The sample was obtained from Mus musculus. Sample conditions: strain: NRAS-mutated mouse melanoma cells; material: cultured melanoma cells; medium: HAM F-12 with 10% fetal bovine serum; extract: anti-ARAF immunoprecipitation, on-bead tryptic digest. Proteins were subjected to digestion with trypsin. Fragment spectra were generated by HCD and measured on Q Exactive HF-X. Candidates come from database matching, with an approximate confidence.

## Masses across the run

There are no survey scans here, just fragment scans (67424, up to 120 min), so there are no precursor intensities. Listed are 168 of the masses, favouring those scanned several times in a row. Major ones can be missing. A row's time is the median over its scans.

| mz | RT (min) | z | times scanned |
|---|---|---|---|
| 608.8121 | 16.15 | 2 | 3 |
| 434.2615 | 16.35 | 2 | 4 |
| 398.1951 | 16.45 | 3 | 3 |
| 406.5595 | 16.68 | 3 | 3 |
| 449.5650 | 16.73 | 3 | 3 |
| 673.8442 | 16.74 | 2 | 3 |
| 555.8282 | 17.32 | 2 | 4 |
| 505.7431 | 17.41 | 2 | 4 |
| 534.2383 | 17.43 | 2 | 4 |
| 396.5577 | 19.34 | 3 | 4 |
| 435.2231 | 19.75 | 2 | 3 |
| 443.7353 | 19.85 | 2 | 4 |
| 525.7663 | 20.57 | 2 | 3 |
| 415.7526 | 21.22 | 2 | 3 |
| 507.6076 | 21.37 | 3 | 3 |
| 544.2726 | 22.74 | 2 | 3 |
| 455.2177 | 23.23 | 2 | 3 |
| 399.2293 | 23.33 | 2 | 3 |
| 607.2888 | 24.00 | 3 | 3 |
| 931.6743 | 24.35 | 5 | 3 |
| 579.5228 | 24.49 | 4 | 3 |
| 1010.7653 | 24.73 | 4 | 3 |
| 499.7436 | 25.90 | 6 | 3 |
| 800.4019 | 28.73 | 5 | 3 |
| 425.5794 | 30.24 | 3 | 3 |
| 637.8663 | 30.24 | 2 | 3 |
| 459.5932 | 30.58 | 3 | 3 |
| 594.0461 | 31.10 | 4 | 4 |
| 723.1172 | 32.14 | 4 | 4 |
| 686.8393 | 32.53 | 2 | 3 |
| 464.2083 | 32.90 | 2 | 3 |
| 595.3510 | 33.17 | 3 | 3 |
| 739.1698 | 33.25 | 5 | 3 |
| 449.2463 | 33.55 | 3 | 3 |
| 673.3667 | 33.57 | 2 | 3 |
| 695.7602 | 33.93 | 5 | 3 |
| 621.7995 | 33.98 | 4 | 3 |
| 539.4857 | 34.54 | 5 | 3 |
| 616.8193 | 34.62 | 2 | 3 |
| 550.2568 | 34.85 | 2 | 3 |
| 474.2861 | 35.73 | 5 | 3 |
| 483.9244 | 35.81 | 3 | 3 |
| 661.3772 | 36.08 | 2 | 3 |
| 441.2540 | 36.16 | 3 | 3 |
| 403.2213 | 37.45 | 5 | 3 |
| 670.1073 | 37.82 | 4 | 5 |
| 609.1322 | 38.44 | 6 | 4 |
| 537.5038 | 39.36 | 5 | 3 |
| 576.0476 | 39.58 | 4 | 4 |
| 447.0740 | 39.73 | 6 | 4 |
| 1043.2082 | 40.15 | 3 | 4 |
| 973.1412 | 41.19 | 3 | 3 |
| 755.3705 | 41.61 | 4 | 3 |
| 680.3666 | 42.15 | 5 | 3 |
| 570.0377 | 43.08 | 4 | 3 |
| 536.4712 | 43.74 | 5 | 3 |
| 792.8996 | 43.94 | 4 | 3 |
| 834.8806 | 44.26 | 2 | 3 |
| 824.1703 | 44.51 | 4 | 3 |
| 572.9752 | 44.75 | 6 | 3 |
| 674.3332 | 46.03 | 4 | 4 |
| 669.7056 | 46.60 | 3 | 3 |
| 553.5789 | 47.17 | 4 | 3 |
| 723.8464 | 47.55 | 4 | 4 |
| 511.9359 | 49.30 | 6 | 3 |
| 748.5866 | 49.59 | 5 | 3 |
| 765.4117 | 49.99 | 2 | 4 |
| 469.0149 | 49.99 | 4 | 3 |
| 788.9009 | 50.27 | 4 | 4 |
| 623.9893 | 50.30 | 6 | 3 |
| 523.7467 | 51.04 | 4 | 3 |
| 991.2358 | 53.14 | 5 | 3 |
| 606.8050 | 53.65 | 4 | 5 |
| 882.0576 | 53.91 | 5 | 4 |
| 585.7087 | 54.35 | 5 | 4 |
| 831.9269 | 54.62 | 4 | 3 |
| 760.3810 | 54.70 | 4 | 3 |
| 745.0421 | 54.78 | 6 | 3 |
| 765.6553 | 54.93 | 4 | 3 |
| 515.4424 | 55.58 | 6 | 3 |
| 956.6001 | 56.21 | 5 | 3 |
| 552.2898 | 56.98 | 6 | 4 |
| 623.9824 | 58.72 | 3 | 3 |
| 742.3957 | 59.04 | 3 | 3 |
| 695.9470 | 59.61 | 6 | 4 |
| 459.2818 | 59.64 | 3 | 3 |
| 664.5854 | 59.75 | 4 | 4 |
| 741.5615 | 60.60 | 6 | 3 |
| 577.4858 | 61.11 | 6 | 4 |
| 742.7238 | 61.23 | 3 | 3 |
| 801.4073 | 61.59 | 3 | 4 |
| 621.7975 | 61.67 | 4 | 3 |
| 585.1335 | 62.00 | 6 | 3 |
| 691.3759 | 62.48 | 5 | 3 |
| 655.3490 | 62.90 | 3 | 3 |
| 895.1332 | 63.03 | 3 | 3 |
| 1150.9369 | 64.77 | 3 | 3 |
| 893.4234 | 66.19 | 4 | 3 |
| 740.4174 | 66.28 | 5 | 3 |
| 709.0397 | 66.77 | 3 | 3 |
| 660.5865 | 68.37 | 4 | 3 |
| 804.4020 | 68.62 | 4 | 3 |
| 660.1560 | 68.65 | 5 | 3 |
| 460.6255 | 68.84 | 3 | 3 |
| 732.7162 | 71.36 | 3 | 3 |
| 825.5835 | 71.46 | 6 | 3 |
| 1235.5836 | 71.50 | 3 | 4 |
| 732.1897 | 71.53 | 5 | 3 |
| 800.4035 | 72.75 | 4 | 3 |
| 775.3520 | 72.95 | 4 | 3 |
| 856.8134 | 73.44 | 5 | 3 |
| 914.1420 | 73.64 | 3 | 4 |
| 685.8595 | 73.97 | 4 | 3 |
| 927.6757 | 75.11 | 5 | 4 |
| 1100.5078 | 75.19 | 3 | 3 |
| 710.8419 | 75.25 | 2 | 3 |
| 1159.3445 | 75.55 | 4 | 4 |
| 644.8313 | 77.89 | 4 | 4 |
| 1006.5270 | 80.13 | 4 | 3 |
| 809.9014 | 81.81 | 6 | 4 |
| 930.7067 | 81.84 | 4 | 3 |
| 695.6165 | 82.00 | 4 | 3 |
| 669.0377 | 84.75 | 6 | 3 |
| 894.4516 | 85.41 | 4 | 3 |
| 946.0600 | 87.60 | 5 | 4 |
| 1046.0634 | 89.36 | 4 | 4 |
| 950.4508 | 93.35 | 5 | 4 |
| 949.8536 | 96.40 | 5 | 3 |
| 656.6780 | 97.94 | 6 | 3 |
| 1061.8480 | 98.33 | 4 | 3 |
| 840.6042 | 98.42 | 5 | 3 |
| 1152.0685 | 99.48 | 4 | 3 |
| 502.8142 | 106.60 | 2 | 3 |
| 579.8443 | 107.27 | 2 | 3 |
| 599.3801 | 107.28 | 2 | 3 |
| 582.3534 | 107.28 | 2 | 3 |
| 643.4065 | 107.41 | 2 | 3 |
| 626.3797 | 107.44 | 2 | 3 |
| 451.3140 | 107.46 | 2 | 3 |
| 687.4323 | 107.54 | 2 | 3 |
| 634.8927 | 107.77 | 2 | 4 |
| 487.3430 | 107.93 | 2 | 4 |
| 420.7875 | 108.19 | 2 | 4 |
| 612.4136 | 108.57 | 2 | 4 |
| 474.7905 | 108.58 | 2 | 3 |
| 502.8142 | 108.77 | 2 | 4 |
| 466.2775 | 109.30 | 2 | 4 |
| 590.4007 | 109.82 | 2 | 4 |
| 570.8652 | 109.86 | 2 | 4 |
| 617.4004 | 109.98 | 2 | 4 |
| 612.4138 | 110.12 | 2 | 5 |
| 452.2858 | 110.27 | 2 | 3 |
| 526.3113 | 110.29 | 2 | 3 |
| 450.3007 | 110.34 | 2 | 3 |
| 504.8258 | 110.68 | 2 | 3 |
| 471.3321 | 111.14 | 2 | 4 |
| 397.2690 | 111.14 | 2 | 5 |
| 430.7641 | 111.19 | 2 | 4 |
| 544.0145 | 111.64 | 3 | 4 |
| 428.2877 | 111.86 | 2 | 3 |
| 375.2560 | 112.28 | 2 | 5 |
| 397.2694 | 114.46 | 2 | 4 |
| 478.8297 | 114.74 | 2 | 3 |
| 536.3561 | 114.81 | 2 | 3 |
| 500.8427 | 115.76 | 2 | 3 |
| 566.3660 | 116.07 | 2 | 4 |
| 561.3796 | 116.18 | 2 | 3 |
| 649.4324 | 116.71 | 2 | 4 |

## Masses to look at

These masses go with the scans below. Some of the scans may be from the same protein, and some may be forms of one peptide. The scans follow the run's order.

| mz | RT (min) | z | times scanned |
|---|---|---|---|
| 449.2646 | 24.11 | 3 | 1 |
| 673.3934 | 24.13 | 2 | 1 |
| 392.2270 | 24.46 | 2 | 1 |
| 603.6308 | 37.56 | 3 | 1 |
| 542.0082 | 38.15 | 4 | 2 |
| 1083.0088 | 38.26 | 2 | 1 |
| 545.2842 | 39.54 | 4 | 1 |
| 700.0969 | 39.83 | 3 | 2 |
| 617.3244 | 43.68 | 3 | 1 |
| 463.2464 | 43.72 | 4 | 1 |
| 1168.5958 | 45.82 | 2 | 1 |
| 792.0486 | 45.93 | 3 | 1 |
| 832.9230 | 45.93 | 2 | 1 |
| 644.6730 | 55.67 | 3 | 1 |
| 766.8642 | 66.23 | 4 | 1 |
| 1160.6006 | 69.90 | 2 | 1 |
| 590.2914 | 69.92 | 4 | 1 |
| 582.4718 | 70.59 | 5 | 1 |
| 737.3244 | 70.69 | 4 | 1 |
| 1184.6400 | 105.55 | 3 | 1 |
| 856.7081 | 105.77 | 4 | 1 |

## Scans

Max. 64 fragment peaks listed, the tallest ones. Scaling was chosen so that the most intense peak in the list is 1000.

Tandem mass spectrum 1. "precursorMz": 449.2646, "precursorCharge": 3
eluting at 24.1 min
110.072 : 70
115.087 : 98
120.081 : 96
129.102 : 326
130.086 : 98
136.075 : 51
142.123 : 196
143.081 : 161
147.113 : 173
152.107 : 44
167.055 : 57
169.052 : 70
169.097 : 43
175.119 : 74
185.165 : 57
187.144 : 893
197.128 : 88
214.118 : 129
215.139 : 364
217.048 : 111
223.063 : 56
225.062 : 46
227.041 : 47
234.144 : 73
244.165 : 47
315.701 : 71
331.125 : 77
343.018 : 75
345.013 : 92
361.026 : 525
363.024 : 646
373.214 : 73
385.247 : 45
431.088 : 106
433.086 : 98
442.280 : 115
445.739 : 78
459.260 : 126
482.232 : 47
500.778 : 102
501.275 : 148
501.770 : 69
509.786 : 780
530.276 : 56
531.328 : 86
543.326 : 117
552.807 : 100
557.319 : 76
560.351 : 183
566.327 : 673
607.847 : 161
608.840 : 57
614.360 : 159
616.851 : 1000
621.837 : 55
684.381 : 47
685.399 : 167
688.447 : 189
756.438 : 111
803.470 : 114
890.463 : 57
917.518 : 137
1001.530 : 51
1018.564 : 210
Possible peptides:
1) ITITNDKGRLSK - 99%
Source protein: Heat shock cognate 71 kDa protein (Hspa8, P63017) (or a close relative)
Peak annotations: y1-H2O (129.102) | y1-NH3 (130.086) | y1 (147.113) | a2 (187.144) | b2-H2O (197.128) | b2 (215.139) | y2 (234.144) | int(TND) (331.125) | y8²⁺ (459.260) | y9-H2O²⁺ (500.778) | y9-NH3²⁺ (501.275) | y9²⁺ (509.786) | y5-NH3 (543.326) | y10-H2O²⁺ (557.319) | y5 (560.351) | y10²⁺ (566.327) | y11-H2O²⁺ (607.847) | y11²⁺ (616.851) | y6 (688.447) | y7 (803.470) | y8 (917.518) | y9-NH3 (1001.530) | y9 (1018.564)

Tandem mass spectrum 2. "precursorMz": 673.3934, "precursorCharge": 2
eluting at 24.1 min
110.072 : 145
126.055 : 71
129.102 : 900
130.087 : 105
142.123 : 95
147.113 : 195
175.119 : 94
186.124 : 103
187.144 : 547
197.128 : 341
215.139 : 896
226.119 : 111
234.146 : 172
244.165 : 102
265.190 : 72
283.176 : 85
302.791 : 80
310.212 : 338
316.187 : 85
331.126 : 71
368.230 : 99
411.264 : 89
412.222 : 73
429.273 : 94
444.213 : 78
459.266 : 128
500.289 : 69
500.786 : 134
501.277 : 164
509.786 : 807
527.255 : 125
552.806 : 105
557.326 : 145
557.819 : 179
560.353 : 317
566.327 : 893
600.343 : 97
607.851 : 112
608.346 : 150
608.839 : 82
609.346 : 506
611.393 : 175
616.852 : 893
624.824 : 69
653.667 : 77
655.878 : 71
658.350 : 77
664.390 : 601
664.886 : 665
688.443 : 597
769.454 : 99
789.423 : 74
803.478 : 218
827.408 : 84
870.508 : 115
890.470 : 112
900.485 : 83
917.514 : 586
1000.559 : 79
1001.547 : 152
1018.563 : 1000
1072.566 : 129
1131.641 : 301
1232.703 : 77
The same neutral mass as scan 1, in a different charge state and at about the same time. Shared peaks include scan 1's y6, y7, y8, y8²⁺, y9, y9²⁺, y10²⁺ and y11²⁺.
Possible peptides:
1) ITITNDKGRLSK - 99%
Source protein: Heat shock cognate 71 kDa protein (Hspa8, P63017) (or a close relative)
Peak annotations: y1-H2O (129.102) | y1-NH3 (130.087) | y1 (147.113) | int(KG) (186.124) | a2 (187.144) | b2-H2O (197.128) | b2 (215.139) | y2 (234.146) | b3-H2O (310.212) | int(TIT) (316.187) | int(TND) (331.126) | b4-H2O (411.264) | b4 (429.273) | y8²⁺ (459.266) | b9²⁺ (500.289) | y9-H2O²⁺ (500.786) | y9-NH3²⁺ (501.277) | y9²⁺ (509.786) | y10-H2O²⁺ (557.326) | y10-NH3²⁺ (557.819) | y5 (560.353) | y10²⁺ (566.327) | b11²⁺ (600.343) | y11-H2O²⁺ (607.851) | y11-NH3²⁺ (608.346) | y11²⁺ (616.852) | b6 (658.350) | precursor-H2O²⁺ (664.390) | precursor-NH3²⁺ (664.886) | y6 (688.443) | y7 (803.478) | y8-NH3 (900.485) | y8 (917.514) | y9-H2O (1000.559) | y9-NH3 (1001.547) | y9 (1018.563) | y10 (1131.641) | y11 (1232.703)

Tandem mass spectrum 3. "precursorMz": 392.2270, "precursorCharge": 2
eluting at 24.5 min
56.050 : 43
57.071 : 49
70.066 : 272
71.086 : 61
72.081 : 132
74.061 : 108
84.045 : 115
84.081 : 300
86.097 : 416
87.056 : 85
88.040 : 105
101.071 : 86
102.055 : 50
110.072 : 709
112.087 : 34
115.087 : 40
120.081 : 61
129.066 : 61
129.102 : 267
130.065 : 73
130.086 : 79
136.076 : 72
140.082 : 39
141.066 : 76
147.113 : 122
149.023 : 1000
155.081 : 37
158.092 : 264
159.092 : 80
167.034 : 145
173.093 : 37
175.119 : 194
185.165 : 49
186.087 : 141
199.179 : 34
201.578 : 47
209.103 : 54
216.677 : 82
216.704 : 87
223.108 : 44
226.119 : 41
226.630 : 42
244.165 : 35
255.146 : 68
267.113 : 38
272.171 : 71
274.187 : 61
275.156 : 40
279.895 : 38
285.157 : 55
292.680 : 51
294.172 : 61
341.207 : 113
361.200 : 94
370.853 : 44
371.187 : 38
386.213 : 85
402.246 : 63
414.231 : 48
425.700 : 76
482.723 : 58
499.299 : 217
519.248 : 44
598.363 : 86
Possible peptides:
1) NAVINPR - 98%
Source protein: E3 ubiquitin-protein ligase TRIM34A (Trim34a, Q99PP6) (or a close relative)
Peak annotations: Imm-P (70.066) | Imm-V (72.081) | Imm-L/I (86.097) | a1 (87.056) | Imm-R-NH3 (112.087) | a2 (158.092) | y1 (175.119) | b2 (186.087) | y2-NH3 (255.146) | y2 (272.171) | b3 (285.157) | y3 (386.213) | y4 (499.299) | y5 (598.363)

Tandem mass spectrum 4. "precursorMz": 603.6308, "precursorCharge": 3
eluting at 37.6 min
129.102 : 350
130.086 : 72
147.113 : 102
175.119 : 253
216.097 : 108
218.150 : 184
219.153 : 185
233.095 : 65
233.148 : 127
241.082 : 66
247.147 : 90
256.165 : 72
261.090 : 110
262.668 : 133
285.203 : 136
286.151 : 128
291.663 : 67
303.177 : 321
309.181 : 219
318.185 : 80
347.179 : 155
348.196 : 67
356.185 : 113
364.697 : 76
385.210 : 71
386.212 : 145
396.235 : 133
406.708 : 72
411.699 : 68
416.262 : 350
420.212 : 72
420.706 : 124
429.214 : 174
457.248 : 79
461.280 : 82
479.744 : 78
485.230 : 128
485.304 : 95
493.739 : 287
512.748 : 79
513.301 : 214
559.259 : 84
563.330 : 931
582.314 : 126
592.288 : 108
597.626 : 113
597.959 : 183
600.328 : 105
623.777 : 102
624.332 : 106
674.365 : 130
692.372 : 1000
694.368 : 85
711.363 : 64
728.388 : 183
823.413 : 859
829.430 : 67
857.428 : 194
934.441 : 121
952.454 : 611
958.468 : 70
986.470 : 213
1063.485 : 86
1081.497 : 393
Possible peptides:
1) RKPMSQEEMEFIQR - 99%
Source protein: Alpha-ketoglutarate dehydrogenase component 4 (Kgd4, Q9CQX8)
Peak annotations: y1 (175.119) | int(SQ) (216.097) | int(EM-CO) (233.095) | int(EM) (261.090) | b2 (285.203) | y2-NH3 (286.151) | b5-H2O²⁺ (291.663) | y2 (303.177) | b6-NH3²⁺ (356.185) | b6²⁺ (364.697) | y3 (416.262) | b7-H2O²⁺ (420.212) | b7-NH3²⁺ (420.706) | b7²⁺ (429.214) | b8-NH3²⁺ (485.230) | a4 (485.304) | b8²⁺ (493.739) | b4 (513.301) | b9²⁺ (559.259) | y4 (563.330) | b5-H2O (582.314) | precursor-H2O³⁺ (597.626) | precursor-NH3³⁺ (597.959) | b5 (600.328) | b10²⁺ (623.777) | y5-H2O (674.365) | y5 (692.372) | b6-NH3 (711.363) | b6 (728.388) | y6 (823.413) | a7 (829.430) | b7 (857.428) | y7-H2O (934.441) | y7 (952.454) | b8 (986.470) | y8-H2O (1063.485) | y8 (1081.497)

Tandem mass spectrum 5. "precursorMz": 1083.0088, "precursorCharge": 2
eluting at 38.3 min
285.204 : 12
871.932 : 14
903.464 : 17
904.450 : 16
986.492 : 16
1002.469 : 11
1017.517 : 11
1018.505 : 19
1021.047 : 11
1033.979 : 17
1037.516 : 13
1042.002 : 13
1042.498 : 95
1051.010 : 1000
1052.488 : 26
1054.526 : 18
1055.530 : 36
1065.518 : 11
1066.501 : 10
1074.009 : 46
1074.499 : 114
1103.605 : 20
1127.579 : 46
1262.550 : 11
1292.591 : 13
Possible peptides:
1) RKPM[Oxidation]SQEEMEFIQRGGPE - 60%
Source protein: Alpha-ketoglutarate dehydrogenase component 4 (Kgd4, Q9CQX8), if the peptide is right
Peak annotations: b2 (285.204) | y8 (903.464) | b8 (1002.469) | precursor-CH4SO²⁺ (1051.010) | precursor-H2O²⁺ (1074.009) | precursor-NH3²⁺ (1074.499) | b10 (1262.550) | y11 (1292.591)

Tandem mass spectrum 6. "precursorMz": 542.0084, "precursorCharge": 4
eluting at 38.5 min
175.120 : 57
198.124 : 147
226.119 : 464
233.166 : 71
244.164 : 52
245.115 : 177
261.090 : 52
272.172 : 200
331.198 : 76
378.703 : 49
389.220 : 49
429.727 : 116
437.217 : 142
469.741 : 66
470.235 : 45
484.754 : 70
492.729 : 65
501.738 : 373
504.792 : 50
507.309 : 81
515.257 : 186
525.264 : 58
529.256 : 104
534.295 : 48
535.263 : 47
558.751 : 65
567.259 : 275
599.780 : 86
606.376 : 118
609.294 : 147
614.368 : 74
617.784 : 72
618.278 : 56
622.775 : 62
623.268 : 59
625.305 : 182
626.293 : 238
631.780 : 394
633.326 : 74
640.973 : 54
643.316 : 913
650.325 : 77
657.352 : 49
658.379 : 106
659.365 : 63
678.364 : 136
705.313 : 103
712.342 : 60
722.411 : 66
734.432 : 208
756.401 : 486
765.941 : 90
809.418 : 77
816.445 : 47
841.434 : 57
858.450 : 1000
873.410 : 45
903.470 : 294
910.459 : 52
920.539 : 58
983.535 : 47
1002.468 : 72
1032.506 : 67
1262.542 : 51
Possible peptides:
1) RKPM[Oxidation]SQEEMEFIQRGGPE - 90%
Source protein: Alpha-ketoglutarate dehydrogenase component 4 (Kgd4, Q9CQX8)
Peak annotations: y2 (245.115) | int(EM) (261.090) | y7²⁺ (378.703) | int(FIQ) (389.220) | b7²⁺ (437.217) | b8-H2O²⁺ (492.729) | b8²⁺ (501.738) | y5 (515.257) | b9²⁺ (567.259) | b10-H2O²⁺ (622.775) | b10-NH3²⁺ (623.268) | y6-H2O (625.305) | y6-NH3 (626.293) | b10²⁺ (631.780) | b16³⁺ (640.973) | y6 (643.316) | b11²⁺ (705.313) | y7 (756.401) | y8 (903.470) | b8 (1002.468) | y9 (1032.506) | b10 (1262.542)

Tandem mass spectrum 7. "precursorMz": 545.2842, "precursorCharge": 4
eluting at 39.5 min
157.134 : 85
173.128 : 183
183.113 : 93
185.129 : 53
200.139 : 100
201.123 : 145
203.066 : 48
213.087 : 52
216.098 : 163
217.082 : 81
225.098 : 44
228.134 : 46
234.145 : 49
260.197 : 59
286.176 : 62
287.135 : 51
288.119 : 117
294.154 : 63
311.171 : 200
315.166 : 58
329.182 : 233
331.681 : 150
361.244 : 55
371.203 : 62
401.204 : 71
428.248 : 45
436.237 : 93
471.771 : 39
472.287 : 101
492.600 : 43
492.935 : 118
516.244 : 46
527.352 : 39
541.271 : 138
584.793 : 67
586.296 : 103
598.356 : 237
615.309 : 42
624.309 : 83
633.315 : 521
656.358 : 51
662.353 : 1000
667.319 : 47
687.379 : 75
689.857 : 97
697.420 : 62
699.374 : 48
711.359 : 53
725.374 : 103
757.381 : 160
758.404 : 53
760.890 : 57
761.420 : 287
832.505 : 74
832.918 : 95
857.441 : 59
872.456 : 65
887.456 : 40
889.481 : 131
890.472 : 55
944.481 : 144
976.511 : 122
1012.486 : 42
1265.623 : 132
Possible peptides:
1) LSEALGSAALPSHSSAISQHSK - 99%
Source protein: a variant or close relative of Alpha-ketoglutarate dehydrogenase component 4 (Kgd4, Q9CQX8)
Peak annotations: a2 (173.128) | b2-H2O (183.113) | b2 (201.123) | int(GSA) (216.098) | y2 (234.145) | int(GSAA) (287.135) | int(SEA) (288.119) | int(ISQ-H2O) (311.171) | int(ISQ) (329.182) | y3 (371.203) | b4 (401.204) | y10²⁺ (541.271) | y11²⁺ (584.793) | y5 (586.296) | y12-H2O²⁺ (624.309) | y12²⁺ (633.315) | y13²⁺ (689.857) | y6 (699.374) | b8-H2O (711.359) | y14²⁺ (725.374) | y15²⁺ (760.890) | y17²⁺ (832.918) | y8 (857.441) | y18²⁺ (889.481) | y9 (944.481) | y12 (1265.623)

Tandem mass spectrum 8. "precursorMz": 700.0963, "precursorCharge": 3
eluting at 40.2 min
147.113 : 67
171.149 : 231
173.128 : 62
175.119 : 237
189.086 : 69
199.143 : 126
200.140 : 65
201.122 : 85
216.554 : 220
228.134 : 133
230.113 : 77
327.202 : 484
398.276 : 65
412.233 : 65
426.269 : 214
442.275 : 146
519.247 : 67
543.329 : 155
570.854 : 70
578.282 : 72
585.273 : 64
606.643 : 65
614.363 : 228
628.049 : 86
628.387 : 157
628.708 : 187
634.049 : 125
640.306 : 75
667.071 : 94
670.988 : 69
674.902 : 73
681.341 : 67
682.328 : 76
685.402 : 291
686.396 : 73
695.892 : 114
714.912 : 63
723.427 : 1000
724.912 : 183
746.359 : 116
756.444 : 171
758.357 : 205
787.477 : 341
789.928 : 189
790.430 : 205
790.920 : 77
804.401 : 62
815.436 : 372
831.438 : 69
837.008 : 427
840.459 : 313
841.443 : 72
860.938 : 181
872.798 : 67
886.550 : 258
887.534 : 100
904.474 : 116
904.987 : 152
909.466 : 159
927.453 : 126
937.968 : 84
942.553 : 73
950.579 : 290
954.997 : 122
Possible peptides:
1) VVQVVKPHAPLIKFPNRR - 99%
Source protein: Alpha-ketoglutarate dehydrogenase component 4 (Kgd4, Q9CQX8)
Peak annotations: a2 (171.149) | y1 (175.119) | b2 (199.143) | b3 (327.202) | a4 (398.276) | b4 (426.269) | y9²⁺ (570.854) | y16³⁺ (634.049) | y17³⁺ (667.071) | y11²⁺ (674.902) | y12-NH3²⁺ (714.912) | y12²⁺ (723.427) | y13²⁺ (787.477) | y14²⁺ (837.008) | y15²⁺ (886.550) | y16²⁺ (950.579)

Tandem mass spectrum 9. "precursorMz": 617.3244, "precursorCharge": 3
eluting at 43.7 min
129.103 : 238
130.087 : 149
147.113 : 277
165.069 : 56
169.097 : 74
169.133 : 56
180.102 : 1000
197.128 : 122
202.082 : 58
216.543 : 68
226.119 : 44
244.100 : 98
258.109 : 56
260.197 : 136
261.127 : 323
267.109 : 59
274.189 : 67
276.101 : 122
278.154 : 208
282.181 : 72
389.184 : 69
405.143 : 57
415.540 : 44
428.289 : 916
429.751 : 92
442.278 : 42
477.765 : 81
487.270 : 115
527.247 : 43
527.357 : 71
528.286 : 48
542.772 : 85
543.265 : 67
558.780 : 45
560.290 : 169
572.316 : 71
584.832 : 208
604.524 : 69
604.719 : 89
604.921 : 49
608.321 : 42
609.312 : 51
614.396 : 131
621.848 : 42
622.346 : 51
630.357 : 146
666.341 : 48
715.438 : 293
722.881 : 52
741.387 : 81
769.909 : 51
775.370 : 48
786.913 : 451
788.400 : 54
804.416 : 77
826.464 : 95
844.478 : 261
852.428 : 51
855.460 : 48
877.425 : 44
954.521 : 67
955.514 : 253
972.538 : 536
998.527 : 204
Possible peptides:
1) LIGRRFDDAVVQSDMK - 90%
Source protein: Heat shock cognate 71 kDa protein (Hspa8, P63017)
Peak annotations: y1-H2O (129.103) | y1-NH3 (130.087) | y1 (147.113) | y2-NH3 (261.127) | y2 (278.154) | b7²⁺ (429.751) | b8²⁺ (487.270) | b10²⁺ (572.316) | b11²⁺ (621.848) | b11²⁺ iso1 (622.346) | y13-NH3²⁺ (775.370) | b14²⁺ (786.913) | y7-H2O (788.400) | b15²⁺ (852.428) | b8-H2O (955.514)
Further peaks fit a co-eluting peptide: IM[Oxidation]QETSVPALK, 2+, precursor 616.83. Ions: y2 (260.197) | b3 (389.184) | y4 (428.289) | y5 (527.357) | y7 (715.438) | y8 (844.478) | y9 (972.538)

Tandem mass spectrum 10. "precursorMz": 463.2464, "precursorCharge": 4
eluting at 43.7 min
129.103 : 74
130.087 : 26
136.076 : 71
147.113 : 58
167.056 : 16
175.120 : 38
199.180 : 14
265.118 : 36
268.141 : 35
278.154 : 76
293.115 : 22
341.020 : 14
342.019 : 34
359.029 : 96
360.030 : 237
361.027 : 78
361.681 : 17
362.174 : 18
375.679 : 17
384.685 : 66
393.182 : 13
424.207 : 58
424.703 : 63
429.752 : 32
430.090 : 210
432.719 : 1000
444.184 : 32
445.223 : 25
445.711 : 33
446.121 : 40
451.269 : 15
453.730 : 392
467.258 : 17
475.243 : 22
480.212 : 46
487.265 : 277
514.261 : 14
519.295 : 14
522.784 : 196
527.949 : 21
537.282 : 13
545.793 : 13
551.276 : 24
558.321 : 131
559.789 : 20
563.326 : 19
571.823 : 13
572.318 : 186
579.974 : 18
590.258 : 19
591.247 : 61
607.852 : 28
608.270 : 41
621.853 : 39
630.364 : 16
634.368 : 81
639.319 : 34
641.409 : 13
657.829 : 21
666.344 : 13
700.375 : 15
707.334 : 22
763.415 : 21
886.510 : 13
Same neutral mass as scan 9, in a different charge state and at about the same time. Shared peaks include scan 9's b7²⁺, b8²⁺, b10²⁺, b11²⁺, y1 and y2.
Possible peptides:
1) LIGRRFDDAVVQSDMK - 99%
Source protein: Heat shock cognate 71 kDa protein (Hspa8, P63017)
Peak annotations: y1-H2O (129.103) | y1-NH3 (130.087) | y1 (147.113) | a2 (199.180) | y2 (278.154) | y3 (393.182) | b7²⁺ (429.752) | y4 (480.212) | b8²⁺ (487.265) | b9²⁺ (522.784) | b10²⁺ (572.318) | y5-H2O (590.258) | y5-NH3 (591.247) | y5 (608.270) | b11²⁺ (621.853) | y6 (707.334)

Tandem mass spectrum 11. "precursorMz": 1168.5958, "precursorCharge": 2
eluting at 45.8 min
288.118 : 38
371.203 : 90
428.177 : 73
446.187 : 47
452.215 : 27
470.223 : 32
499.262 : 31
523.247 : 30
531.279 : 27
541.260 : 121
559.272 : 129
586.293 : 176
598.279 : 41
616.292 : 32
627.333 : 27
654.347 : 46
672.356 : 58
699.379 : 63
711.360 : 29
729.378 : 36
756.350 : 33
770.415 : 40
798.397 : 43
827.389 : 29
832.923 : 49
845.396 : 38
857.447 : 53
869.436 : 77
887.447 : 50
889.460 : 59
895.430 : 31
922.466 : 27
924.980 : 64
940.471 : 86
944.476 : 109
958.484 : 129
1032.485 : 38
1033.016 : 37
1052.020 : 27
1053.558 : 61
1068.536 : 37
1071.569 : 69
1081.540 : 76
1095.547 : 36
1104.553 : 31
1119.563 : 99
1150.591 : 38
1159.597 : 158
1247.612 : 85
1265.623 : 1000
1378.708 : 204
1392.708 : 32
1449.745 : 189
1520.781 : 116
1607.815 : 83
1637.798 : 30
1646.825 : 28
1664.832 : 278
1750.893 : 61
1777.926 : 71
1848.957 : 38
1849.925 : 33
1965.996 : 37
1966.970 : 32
Possible peptides:
1) LSASEALGSAALPSHSSAISQHSK - 99%
Source protein: Alpha-ketoglutarate dehydrogenase component 4 (Kgd4, Q9CQX8)
Peak annotations: int(ASE) (288.118) | y3 (371.203) | b5-H2O (470.223) | y4 (499.262) | a6 (531.279) | b6-H2O (541.260) | b6 (559.272) | y5 (586.293) | b7-H2O (654.347) | b7 (672.356) | y6 (699.379) | b8-H2O (711.360) | b8 (729.378) | y7 (770.415) | b9-H2O (798.397) | y17²⁺ (832.923) | y8 (857.447) | b10-H2O (869.436) | b10 (887.447) | y18²⁺ (889.460) | y19²⁺ (924.980) | b11-H2O (940.471) | y9 (944.476) | b11 (958.484) | y21²⁺ (1033.016) | b22²⁺ (1052.020) | b12-H2O (1053.558) | y22²⁺ (1068.536) | b12 (1071.569) | y10 (1081.540) | b23²⁺ (1095.547) | precursor-H2O²⁺ (1159.597) | y12-H2O (1247.612) | y12 (1265.623) | y13 (1378.708) | b15 (1392.708) | y14 (1449.745) | y15 (1520.781) | y16 (1607.815) | y17-H2O (1646.825) | y17 (1664.832) | b19 (1750.893) | y18 (1777.926) | y19 (1848.957) | b21 (1965.996)

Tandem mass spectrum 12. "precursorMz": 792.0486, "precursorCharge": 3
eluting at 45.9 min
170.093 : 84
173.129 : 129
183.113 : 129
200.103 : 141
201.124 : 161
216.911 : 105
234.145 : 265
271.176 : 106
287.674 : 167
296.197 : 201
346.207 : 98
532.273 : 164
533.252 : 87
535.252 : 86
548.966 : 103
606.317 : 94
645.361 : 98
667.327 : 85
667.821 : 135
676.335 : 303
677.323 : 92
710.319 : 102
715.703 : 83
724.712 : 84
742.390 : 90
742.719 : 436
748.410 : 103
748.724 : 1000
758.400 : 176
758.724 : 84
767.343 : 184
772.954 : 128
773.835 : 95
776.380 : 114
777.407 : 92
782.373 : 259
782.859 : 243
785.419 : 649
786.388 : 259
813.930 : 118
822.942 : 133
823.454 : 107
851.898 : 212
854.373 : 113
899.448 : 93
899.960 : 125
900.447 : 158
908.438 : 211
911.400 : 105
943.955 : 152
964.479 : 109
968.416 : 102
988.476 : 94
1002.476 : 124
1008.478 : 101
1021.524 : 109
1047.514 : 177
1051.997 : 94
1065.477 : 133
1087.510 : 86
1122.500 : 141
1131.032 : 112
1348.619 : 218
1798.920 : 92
Possible peptides: unassigned

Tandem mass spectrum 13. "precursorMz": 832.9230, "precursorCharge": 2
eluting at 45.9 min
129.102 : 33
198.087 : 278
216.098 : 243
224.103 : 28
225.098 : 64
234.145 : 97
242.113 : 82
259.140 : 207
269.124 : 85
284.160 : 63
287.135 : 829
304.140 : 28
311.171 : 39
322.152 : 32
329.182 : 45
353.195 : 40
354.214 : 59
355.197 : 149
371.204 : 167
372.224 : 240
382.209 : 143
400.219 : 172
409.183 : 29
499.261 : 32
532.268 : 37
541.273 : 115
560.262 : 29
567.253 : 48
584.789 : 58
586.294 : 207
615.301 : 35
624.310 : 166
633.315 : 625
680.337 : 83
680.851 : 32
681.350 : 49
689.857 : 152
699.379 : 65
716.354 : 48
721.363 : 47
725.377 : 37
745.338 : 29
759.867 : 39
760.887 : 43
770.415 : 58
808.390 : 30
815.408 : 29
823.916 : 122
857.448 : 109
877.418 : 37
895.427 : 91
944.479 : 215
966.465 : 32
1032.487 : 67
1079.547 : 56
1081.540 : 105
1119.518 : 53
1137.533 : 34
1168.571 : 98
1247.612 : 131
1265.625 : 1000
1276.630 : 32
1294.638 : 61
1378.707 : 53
Compared with scan 7, the neutral mass is about 513.28 Da lighter. Shared peaks include that scan's y9, y10²⁺, y11²⁺, y12, y12²⁺, y13²⁺, y14²⁺ and y15²⁺.
Possible peptides:
1) GSAALPSHSSAISQHSK - 99%
Source protein: Alpha-ketoglutarate dehydrogenase component 4 (Kgd4, Q9CQX8)
Peak annotations: y1-H2O (129.102) | b3-H2O (198.087) | b3 (216.098) | int(SH) (225.098) | y2 (234.145) | a4 (259.140) | b4-H2O (269.124) | b4 (287.135) | int(PSH-H2O) (304.140) | int(ISQ-H2O) (311.171) | int(PSH) (322.152) | int(ISQ) (329.182) | y3-H2O (353.195) | y3 (371.204) | a5 (372.224) | b5-H2O (382.209) | b5 (400.219) | int(PSHS) (409.183) | y4 (499.261) | y10-H2O²⁺ (532.268) | y10²⁺ (541.273) | int(PSHSSA) (567.253) | y11²⁺ (584.789) | y5 (586.294) | y12-H2O²⁺ (624.310) | y12²⁺ (633.315) | y13-H2O²⁺ (680.851) | y13-NH3²⁺ (681.350) | y13²⁺ (689.857) | y6 (699.379) | b15²⁺ (716.354) | b8 (721.363) | y14²⁺ (725.377) | b16²⁺ (759.867) | y15²⁺ (760.887) | y7 (770.415) | b9 (808.390) | precursor-H2O²⁺ (823.916) | y8 (857.448) | b10-H2O (877.418) | b10 (895.427) | y9 (944.479) | b11 (966.465) | b12 (1079.547) | y10 (1081.540) | y11 (1168.571) | y12-H2O (1247.612) | y12 (1265.625) | b14-H2O (1276.630) | b14 (1294.638) | y13 (1378.707)

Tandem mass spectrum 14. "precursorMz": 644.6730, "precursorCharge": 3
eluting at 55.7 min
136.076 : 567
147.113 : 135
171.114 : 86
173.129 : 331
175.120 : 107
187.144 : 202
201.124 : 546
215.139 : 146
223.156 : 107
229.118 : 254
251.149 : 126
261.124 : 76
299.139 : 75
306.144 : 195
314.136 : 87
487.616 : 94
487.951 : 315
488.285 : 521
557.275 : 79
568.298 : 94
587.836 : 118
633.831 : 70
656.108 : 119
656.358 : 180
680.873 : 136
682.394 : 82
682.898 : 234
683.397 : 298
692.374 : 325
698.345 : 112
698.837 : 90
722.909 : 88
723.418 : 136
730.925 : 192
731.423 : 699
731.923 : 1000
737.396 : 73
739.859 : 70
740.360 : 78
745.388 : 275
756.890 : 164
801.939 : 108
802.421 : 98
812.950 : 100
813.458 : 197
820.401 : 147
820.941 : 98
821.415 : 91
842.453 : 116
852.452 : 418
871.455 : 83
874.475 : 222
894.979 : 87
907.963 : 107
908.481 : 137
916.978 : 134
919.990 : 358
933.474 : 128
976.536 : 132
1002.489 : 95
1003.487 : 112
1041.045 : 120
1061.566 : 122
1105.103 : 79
Possible peptides:
1) VETLEADIKEDRLSWK - 99%
Source protein: E3 ubiquitin-protein ligase TRIM34A (Trim34a, Q99PP6) (or a close relative)
Peak annotations: y1 (147.113) | a2 (201.124) | b2 (229.118) | y9²⁺ (587.836) | y11²⁺ (680.873) | b7-H2O (740.360) | y12²⁺ (745.388) | b13²⁺ (756.890) | y13²⁺ (801.939) | y14²⁺ (852.452) | b8 (871.455) | y15-H2O²⁺ (907.963) | y15²⁺ (916.978) | y7 (933.474) | y8 (1061.566)

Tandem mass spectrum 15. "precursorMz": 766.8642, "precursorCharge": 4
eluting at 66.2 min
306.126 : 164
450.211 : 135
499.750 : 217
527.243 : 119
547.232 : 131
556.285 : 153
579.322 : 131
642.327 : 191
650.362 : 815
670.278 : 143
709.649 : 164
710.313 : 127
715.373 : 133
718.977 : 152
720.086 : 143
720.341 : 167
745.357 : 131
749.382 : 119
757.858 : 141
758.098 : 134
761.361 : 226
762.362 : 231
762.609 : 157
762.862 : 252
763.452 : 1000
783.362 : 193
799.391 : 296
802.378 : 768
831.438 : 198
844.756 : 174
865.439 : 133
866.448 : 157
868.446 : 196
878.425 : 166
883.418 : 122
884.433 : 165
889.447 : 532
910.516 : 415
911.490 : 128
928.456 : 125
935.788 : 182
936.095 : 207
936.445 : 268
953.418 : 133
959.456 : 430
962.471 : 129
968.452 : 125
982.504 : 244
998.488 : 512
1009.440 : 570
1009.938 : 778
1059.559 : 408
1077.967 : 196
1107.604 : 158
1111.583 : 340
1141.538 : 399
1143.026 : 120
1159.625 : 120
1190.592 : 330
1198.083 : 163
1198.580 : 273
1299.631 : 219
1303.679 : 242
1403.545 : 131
Possible peptides:
1) STAGDTHLGGEDFDNRMVNHFIAEFKR - 99%
Source protein: Heat shock cognate 71 kDa protein (Hspa8, P63017)
Peak annotations: y4 (579.322) | y5 (650.362) | b7 (670.278) | b20³⁺ (718.977) | y19³⁺ (761.361) | precursor-H2O⁴⁺ (762.362) | precursor-NH3⁴⁺ (762.609) | precursor-NH3⁴⁺ iso1 (762.862) | y6 (763.452) | b8 (783.362) | y13²⁺ (831.438) | y21³⁺ (844.756) | y22³⁺ (878.425) | y7 (910.516) | y24³⁺ (935.788) | y25³⁺ (959.456) | y15²⁺ (962.471) | b19²⁺ (1009.440) | b19²⁺ iso1 (1009.938) | b20²⁺ (1077.967) | y19²⁺ (1141.538) | y20²⁺ (1198.083) | y20²⁺ iso1 (1198.580) | b14 (1403.545)

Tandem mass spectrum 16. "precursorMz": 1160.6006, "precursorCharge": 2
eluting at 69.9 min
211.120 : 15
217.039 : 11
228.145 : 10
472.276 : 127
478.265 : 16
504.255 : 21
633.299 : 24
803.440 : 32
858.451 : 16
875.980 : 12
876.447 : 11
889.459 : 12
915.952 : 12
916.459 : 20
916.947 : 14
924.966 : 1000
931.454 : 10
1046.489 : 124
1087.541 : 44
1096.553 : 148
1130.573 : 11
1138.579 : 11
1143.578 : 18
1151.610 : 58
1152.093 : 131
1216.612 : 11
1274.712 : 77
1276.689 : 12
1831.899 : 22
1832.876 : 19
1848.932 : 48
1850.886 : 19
Possible peptides:
1) ARFEELNADLFRGTLDPVEK - 90%
Source protein: Heat shock cognate 71 kDa protein (Hspa8, P63017)
Peak annotations: b2-NH3 (211.120) | b2 (228.145) | y4 (472.276) | b4 (504.255) | b5 (633.299) | y8 (858.451) | b16-H2O²⁺ (915.952) | b16-NH3²⁺ (916.459) | b16²⁺ (924.966) | b8 (931.454) | b9 (1046.489) | b19²⁺ (1087.541) | precursor-H2O²⁺ (1151.610) | precursor-NH3²⁺ (1152.093) | y11 (1274.712) | b16-NH3 (1831.899) | b16 (1848.932)

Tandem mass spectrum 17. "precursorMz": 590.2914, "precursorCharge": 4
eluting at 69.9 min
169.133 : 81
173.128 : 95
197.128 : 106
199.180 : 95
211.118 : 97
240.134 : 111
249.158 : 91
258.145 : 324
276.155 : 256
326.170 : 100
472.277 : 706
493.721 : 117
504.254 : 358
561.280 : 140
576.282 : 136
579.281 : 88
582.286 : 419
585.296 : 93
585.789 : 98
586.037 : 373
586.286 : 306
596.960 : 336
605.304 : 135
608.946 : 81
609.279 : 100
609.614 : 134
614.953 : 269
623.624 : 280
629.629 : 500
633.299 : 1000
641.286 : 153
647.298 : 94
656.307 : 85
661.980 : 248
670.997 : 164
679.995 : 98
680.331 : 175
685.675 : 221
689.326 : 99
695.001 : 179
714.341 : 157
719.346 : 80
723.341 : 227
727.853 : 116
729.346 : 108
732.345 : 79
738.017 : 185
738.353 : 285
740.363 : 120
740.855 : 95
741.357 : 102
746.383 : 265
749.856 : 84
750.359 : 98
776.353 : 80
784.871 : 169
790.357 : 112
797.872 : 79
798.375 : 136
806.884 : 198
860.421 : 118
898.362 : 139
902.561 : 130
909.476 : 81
Possible peptides:
1) ARFEELNADLFRGTLDPVEK + a calcium ion in place of two protons (+37.947 Da) (site open) - 40%
Source protein: Heat shock cognate 71 kDa protein (Hspa8, P63017), if the peptide is right
Peak annotations: int(PV-CO) (169.133) | int(PV) (197.128) | b2-NH3 (211.118) | y2-H2O (258.145) | y2 (276.155) | int(PVE) (326.170) | y4 (472.277) | b4 (504.254) | precursor-H2O⁴⁺ (585.789) | precursor-NH3⁴⁺ (586.037) | precursor-NH3⁴⁺ iso1 (586.286) | a5 (605.304) | b16³⁺ (629.629) | b5 (633.299) | b17³⁺ (661.980) | b18³⁺ (695.001) | y12²⁺ (714.341) | b19³⁺ (738.017) | b19³⁺ iso1 (738.353) | y13-H2O²⁺ (740.855) | y13-NH3²⁺ (741.357) | b6 (746.383) | y13²⁺ (749.856) | y13²⁺ iso1 (750.359) | y14-H2O²⁺ (797.872) | y14-NH3²⁺ (798.375) | y14²⁺ (806.884) | b7 (860.421)

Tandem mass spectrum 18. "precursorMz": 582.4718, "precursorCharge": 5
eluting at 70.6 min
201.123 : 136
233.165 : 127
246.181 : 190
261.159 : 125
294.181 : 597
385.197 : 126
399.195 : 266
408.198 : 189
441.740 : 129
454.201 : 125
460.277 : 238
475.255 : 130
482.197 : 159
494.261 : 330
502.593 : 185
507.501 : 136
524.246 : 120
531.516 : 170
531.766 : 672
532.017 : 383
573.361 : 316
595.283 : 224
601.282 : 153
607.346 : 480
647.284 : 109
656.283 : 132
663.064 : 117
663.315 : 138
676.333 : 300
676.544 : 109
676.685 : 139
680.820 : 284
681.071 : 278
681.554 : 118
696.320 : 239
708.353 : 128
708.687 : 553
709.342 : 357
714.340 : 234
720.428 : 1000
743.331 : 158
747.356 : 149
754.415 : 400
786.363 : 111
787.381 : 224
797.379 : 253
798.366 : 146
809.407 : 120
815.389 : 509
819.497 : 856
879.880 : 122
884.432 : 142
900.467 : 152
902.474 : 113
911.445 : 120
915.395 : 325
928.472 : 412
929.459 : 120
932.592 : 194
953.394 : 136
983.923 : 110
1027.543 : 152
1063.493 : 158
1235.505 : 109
Compared with scan 15, this peptide measures about 156.11 Da lighter. Moved by the same mass, divided by the ion's charge: scan 15's y5 to 494.261 (y4 here), y6 to 607.346 (y5 here), y7 to 754.415 (y6 here), y15²⁺ to 884.432 (y14²⁺ here), y19²⁺ to 1063.493 (y18²⁺ here).
Possible peptides:
1) STAGDTHLGGEDFDNRMVNHFIAEFK - 90%
Source protein: Heat shock cognate 71 kDa protein (Hspa8, P63017)
Peak annotations: y2 (294.181) | y4 (494.261) | y12³⁺ (502.593) | y5 (607.346) | y6 (754.415) | y14²⁺ (884.432) | y18²⁺ (1063.493)

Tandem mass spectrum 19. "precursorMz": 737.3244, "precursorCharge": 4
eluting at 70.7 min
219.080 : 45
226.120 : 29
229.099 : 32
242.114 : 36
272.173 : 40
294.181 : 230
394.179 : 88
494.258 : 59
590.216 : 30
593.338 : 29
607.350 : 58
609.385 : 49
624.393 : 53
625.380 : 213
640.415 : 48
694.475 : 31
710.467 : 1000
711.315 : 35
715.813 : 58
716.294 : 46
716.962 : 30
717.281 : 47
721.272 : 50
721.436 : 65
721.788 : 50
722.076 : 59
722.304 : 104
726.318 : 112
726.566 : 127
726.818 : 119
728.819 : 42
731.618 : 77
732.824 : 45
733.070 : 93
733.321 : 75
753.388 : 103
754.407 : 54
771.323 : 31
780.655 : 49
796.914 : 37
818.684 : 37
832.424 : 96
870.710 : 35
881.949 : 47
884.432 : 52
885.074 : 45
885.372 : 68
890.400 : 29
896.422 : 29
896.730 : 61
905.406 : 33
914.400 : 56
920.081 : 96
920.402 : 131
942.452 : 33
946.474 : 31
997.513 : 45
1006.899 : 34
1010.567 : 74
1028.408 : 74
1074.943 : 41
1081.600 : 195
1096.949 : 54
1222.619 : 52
Possible peptides:
1) STAGDTHLGGEDFDNRMVNHFIAEFK plus a calcium ion in place of two protons (+37.947 Da), site not determined - 40%
Source protein: Heat shock cognate 71 kDa protein (Hspa8, P63017), if the peptide is right
Peak annotations: b3-H2O (242.114) | y2 (294.181) | y4 (494.258) | b12²⁺ (590.216) | y5 (607.350) | b14²⁺ (721.272) | b20³⁺ (731.618) | precursor-H2O⁴⁺ (732.824) | precursor-NH3⁴⁺ (733.070) | precursor-NH3⁴⁺ iso1 (733.321) | y12²⁺ (753.388) | y6 (754.407) | b21³⁺ (780.655) | y14²⁺ (884.432) | y24³⁺ (920.081) | b19²⁺ (1028.408) | b20²⁺ (1096.949)

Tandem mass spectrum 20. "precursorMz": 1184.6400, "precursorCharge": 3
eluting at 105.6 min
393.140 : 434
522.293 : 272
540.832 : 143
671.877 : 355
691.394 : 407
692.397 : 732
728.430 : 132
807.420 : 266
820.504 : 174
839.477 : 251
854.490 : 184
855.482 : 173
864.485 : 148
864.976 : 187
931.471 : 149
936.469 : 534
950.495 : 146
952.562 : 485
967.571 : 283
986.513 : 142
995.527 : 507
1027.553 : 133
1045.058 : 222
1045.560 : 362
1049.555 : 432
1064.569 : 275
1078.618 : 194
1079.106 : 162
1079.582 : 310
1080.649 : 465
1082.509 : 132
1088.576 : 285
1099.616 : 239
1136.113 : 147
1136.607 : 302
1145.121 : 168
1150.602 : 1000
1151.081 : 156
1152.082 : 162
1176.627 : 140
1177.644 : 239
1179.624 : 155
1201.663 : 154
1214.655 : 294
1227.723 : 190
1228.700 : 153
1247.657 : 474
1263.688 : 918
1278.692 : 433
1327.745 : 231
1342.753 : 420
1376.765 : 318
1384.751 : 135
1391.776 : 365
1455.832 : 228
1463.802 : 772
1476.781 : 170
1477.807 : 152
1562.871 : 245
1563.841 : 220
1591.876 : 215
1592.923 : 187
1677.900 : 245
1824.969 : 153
Possible peptides:
1) KVGAERNVLIFDLGGGTFDVSILTIEDGIFEVK - 99%
Source protein: Heat shock cognate 71 kDa protein (Hspa8, P63017)
Peak annotations: y4 (522.293) | b10²⁺ (540.832) | b12²⁺ (671.877) | y6 (692.397) | y7 (807.420) | b8 (854.490) | b17²⁺ (864.485) | y8 (936.469) | b9 (967.571) | b19-H2O²⁺ (986.513) | b19²⁺ (995.527) | b20²⁺ (1045.058) | b20²⁺ iso1 (1045.560) | y9 (1049.555) | b10 (1080.649) | b21²⁺ (1088.576) | b22-H2O²⁺ (1136.113) | b22-NH3²⁺ (1136.607) | b22²⁺ (1145.121) | y10 (1150.602) | b23²⁺ (1201.663) | b11 (1227.723) | y11 (1263.688) | b12 (1342.753) | y12 (1376.765) | b13 (1455.832) | y13 (1463.802) | y14 (1562.871) | y15 (1677.900) | y16 (1824.969)

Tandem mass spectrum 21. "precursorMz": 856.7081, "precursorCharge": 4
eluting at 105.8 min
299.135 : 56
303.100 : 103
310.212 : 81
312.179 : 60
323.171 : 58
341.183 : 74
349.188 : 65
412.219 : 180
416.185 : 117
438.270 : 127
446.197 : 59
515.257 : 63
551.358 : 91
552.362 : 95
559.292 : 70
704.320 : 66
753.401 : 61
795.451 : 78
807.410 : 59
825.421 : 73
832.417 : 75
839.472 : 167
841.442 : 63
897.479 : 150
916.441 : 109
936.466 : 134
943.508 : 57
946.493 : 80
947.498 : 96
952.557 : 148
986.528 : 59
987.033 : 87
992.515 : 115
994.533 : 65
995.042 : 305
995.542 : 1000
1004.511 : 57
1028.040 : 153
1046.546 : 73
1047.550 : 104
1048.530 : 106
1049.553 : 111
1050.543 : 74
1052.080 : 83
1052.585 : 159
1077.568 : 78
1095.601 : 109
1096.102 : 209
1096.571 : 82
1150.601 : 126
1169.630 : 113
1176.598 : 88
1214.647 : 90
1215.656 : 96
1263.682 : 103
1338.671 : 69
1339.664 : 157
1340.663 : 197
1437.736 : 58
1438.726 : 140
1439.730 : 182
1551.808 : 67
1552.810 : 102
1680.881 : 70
Relative to scan 20, the neutral mass is about 128.09 Da lighter. The peaks in common include that scan's y8, y9, y10 and y11. Moved by the same mass: that scan's b9 to 839.472 (b8 here), b10 to 952.557 (b9 here), b12 to 1214.647 (b11 here).
Possible peptides:
1) VGAERNVLIFDLGGGTFDVSILTIEDGIFEVK - 90%
Source protein: Heat shock cognate 71 kDa protein (Hspa8, P63017)
Peak annotations: b8 (839.472) | y8 (936.466) | b9 (952.557) | y9 (1049.553) | y21-H2O²⁺ (1096.571) | y10 (1150.601) | b11 (1214.647) | b11 iso1 (1215.656) | y11 (1263.682)

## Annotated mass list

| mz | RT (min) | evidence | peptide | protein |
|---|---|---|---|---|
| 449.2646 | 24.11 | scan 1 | ITITNDKGRLSK | Hspa8 (or a close relative) |
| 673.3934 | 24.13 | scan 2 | ITITNDKGRLSK | Hspa8 (or a close relative) |
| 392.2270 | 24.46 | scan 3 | NAVINPR | Trim34a (or a close relative) |
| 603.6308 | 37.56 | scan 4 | RKPMSQEEMEFIQR | Kgd4 |
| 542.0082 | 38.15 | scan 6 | RKPM[Oxidation]SQEEMEFIQRGGPE | Kgd4 |
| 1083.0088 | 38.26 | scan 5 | RKPM[Oxidation]SQEEMEFIQRGGPE (uncertain) | Kgd4, if the peptide is right |
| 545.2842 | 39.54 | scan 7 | LSEALGSAALPSHSSAISQHSK | a variant or close relative of Kgd4 |
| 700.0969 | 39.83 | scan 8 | VVQVVKPHAPLIKFPNRR | Kgd4 |
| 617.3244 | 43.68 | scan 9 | LIGRRFDDAVVQSDMK | Hspa8 |
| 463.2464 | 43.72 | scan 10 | LIGRRFDDAVVQSDMK | Hspa8 |
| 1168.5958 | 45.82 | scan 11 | LSASEALGSAALPSHSSAISQHSK | Kgd4 |
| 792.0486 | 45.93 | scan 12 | unknown | - |
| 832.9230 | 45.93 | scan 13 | GSAALPSHSSAISQHSK | Kgd4 |
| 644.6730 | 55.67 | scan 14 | VETLEADIKEDRLSWK | Trim34a (or a close relative) |
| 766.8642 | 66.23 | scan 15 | STAGDTHLGGEDFDNRMVNHFIAEFKR | Hspa8 |
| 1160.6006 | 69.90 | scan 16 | ARFEELNADLFRGTLDPVEK | Hspa8 |
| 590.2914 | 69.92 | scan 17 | ARFEELNADLFRGTLDPVEK plus a calcium ion in place of two protons (+37.947 Da), site not determined (only a guess) | Hspa8, if the peptide is right |
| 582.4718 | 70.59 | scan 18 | STAGDTHLGGEDFDNRMVNHFIAEFK | Hspa8 |
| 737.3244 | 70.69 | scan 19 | STAGDTHLGGEDFDNRMVNHFIAEFK, carrying a calcium ion in place of two protons (+37.947 Da) at an undetermined site (only a guess) | Hspa8, if the peptide is right |
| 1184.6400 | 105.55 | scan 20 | KVGAERNVLIFDLGGGTFDVSILTIEDGIFEVK | Hspa8 |
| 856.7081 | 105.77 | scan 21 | VGAERNVLIFDLGGGTFDVSILTIEDGIFEVK | Hspa8 |

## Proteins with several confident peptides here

- Scans 1, 2, 9, 10, 15, 16, 18, 20 and 21: 7 peptides of Heat shock cognate 71 kDa protein (Hspa8, P63017). These scans cover residues 73-88, 188-247, 300-319 and 501-512 of its 646 residues. 1 of the peptides could also come from a close relative. Scans 17 and 19 may belong here too.
- Scans 3 and 14: 2 peptides of E3 ubiquitin-protein ligase TRIM34A (Trim34a, Q99PP6). These scans cover residues 44-50 and 157-172 of its 485 residues. Each could also come from a close relative.
- Scans 4, 6, 7, 8, 11 and 13: 6 peptides of Alpha-ketoglutarate dehydrogenase component 4 (Kgd4, Q9CQX8) or of its close relatives. Scan 5 may belong here too.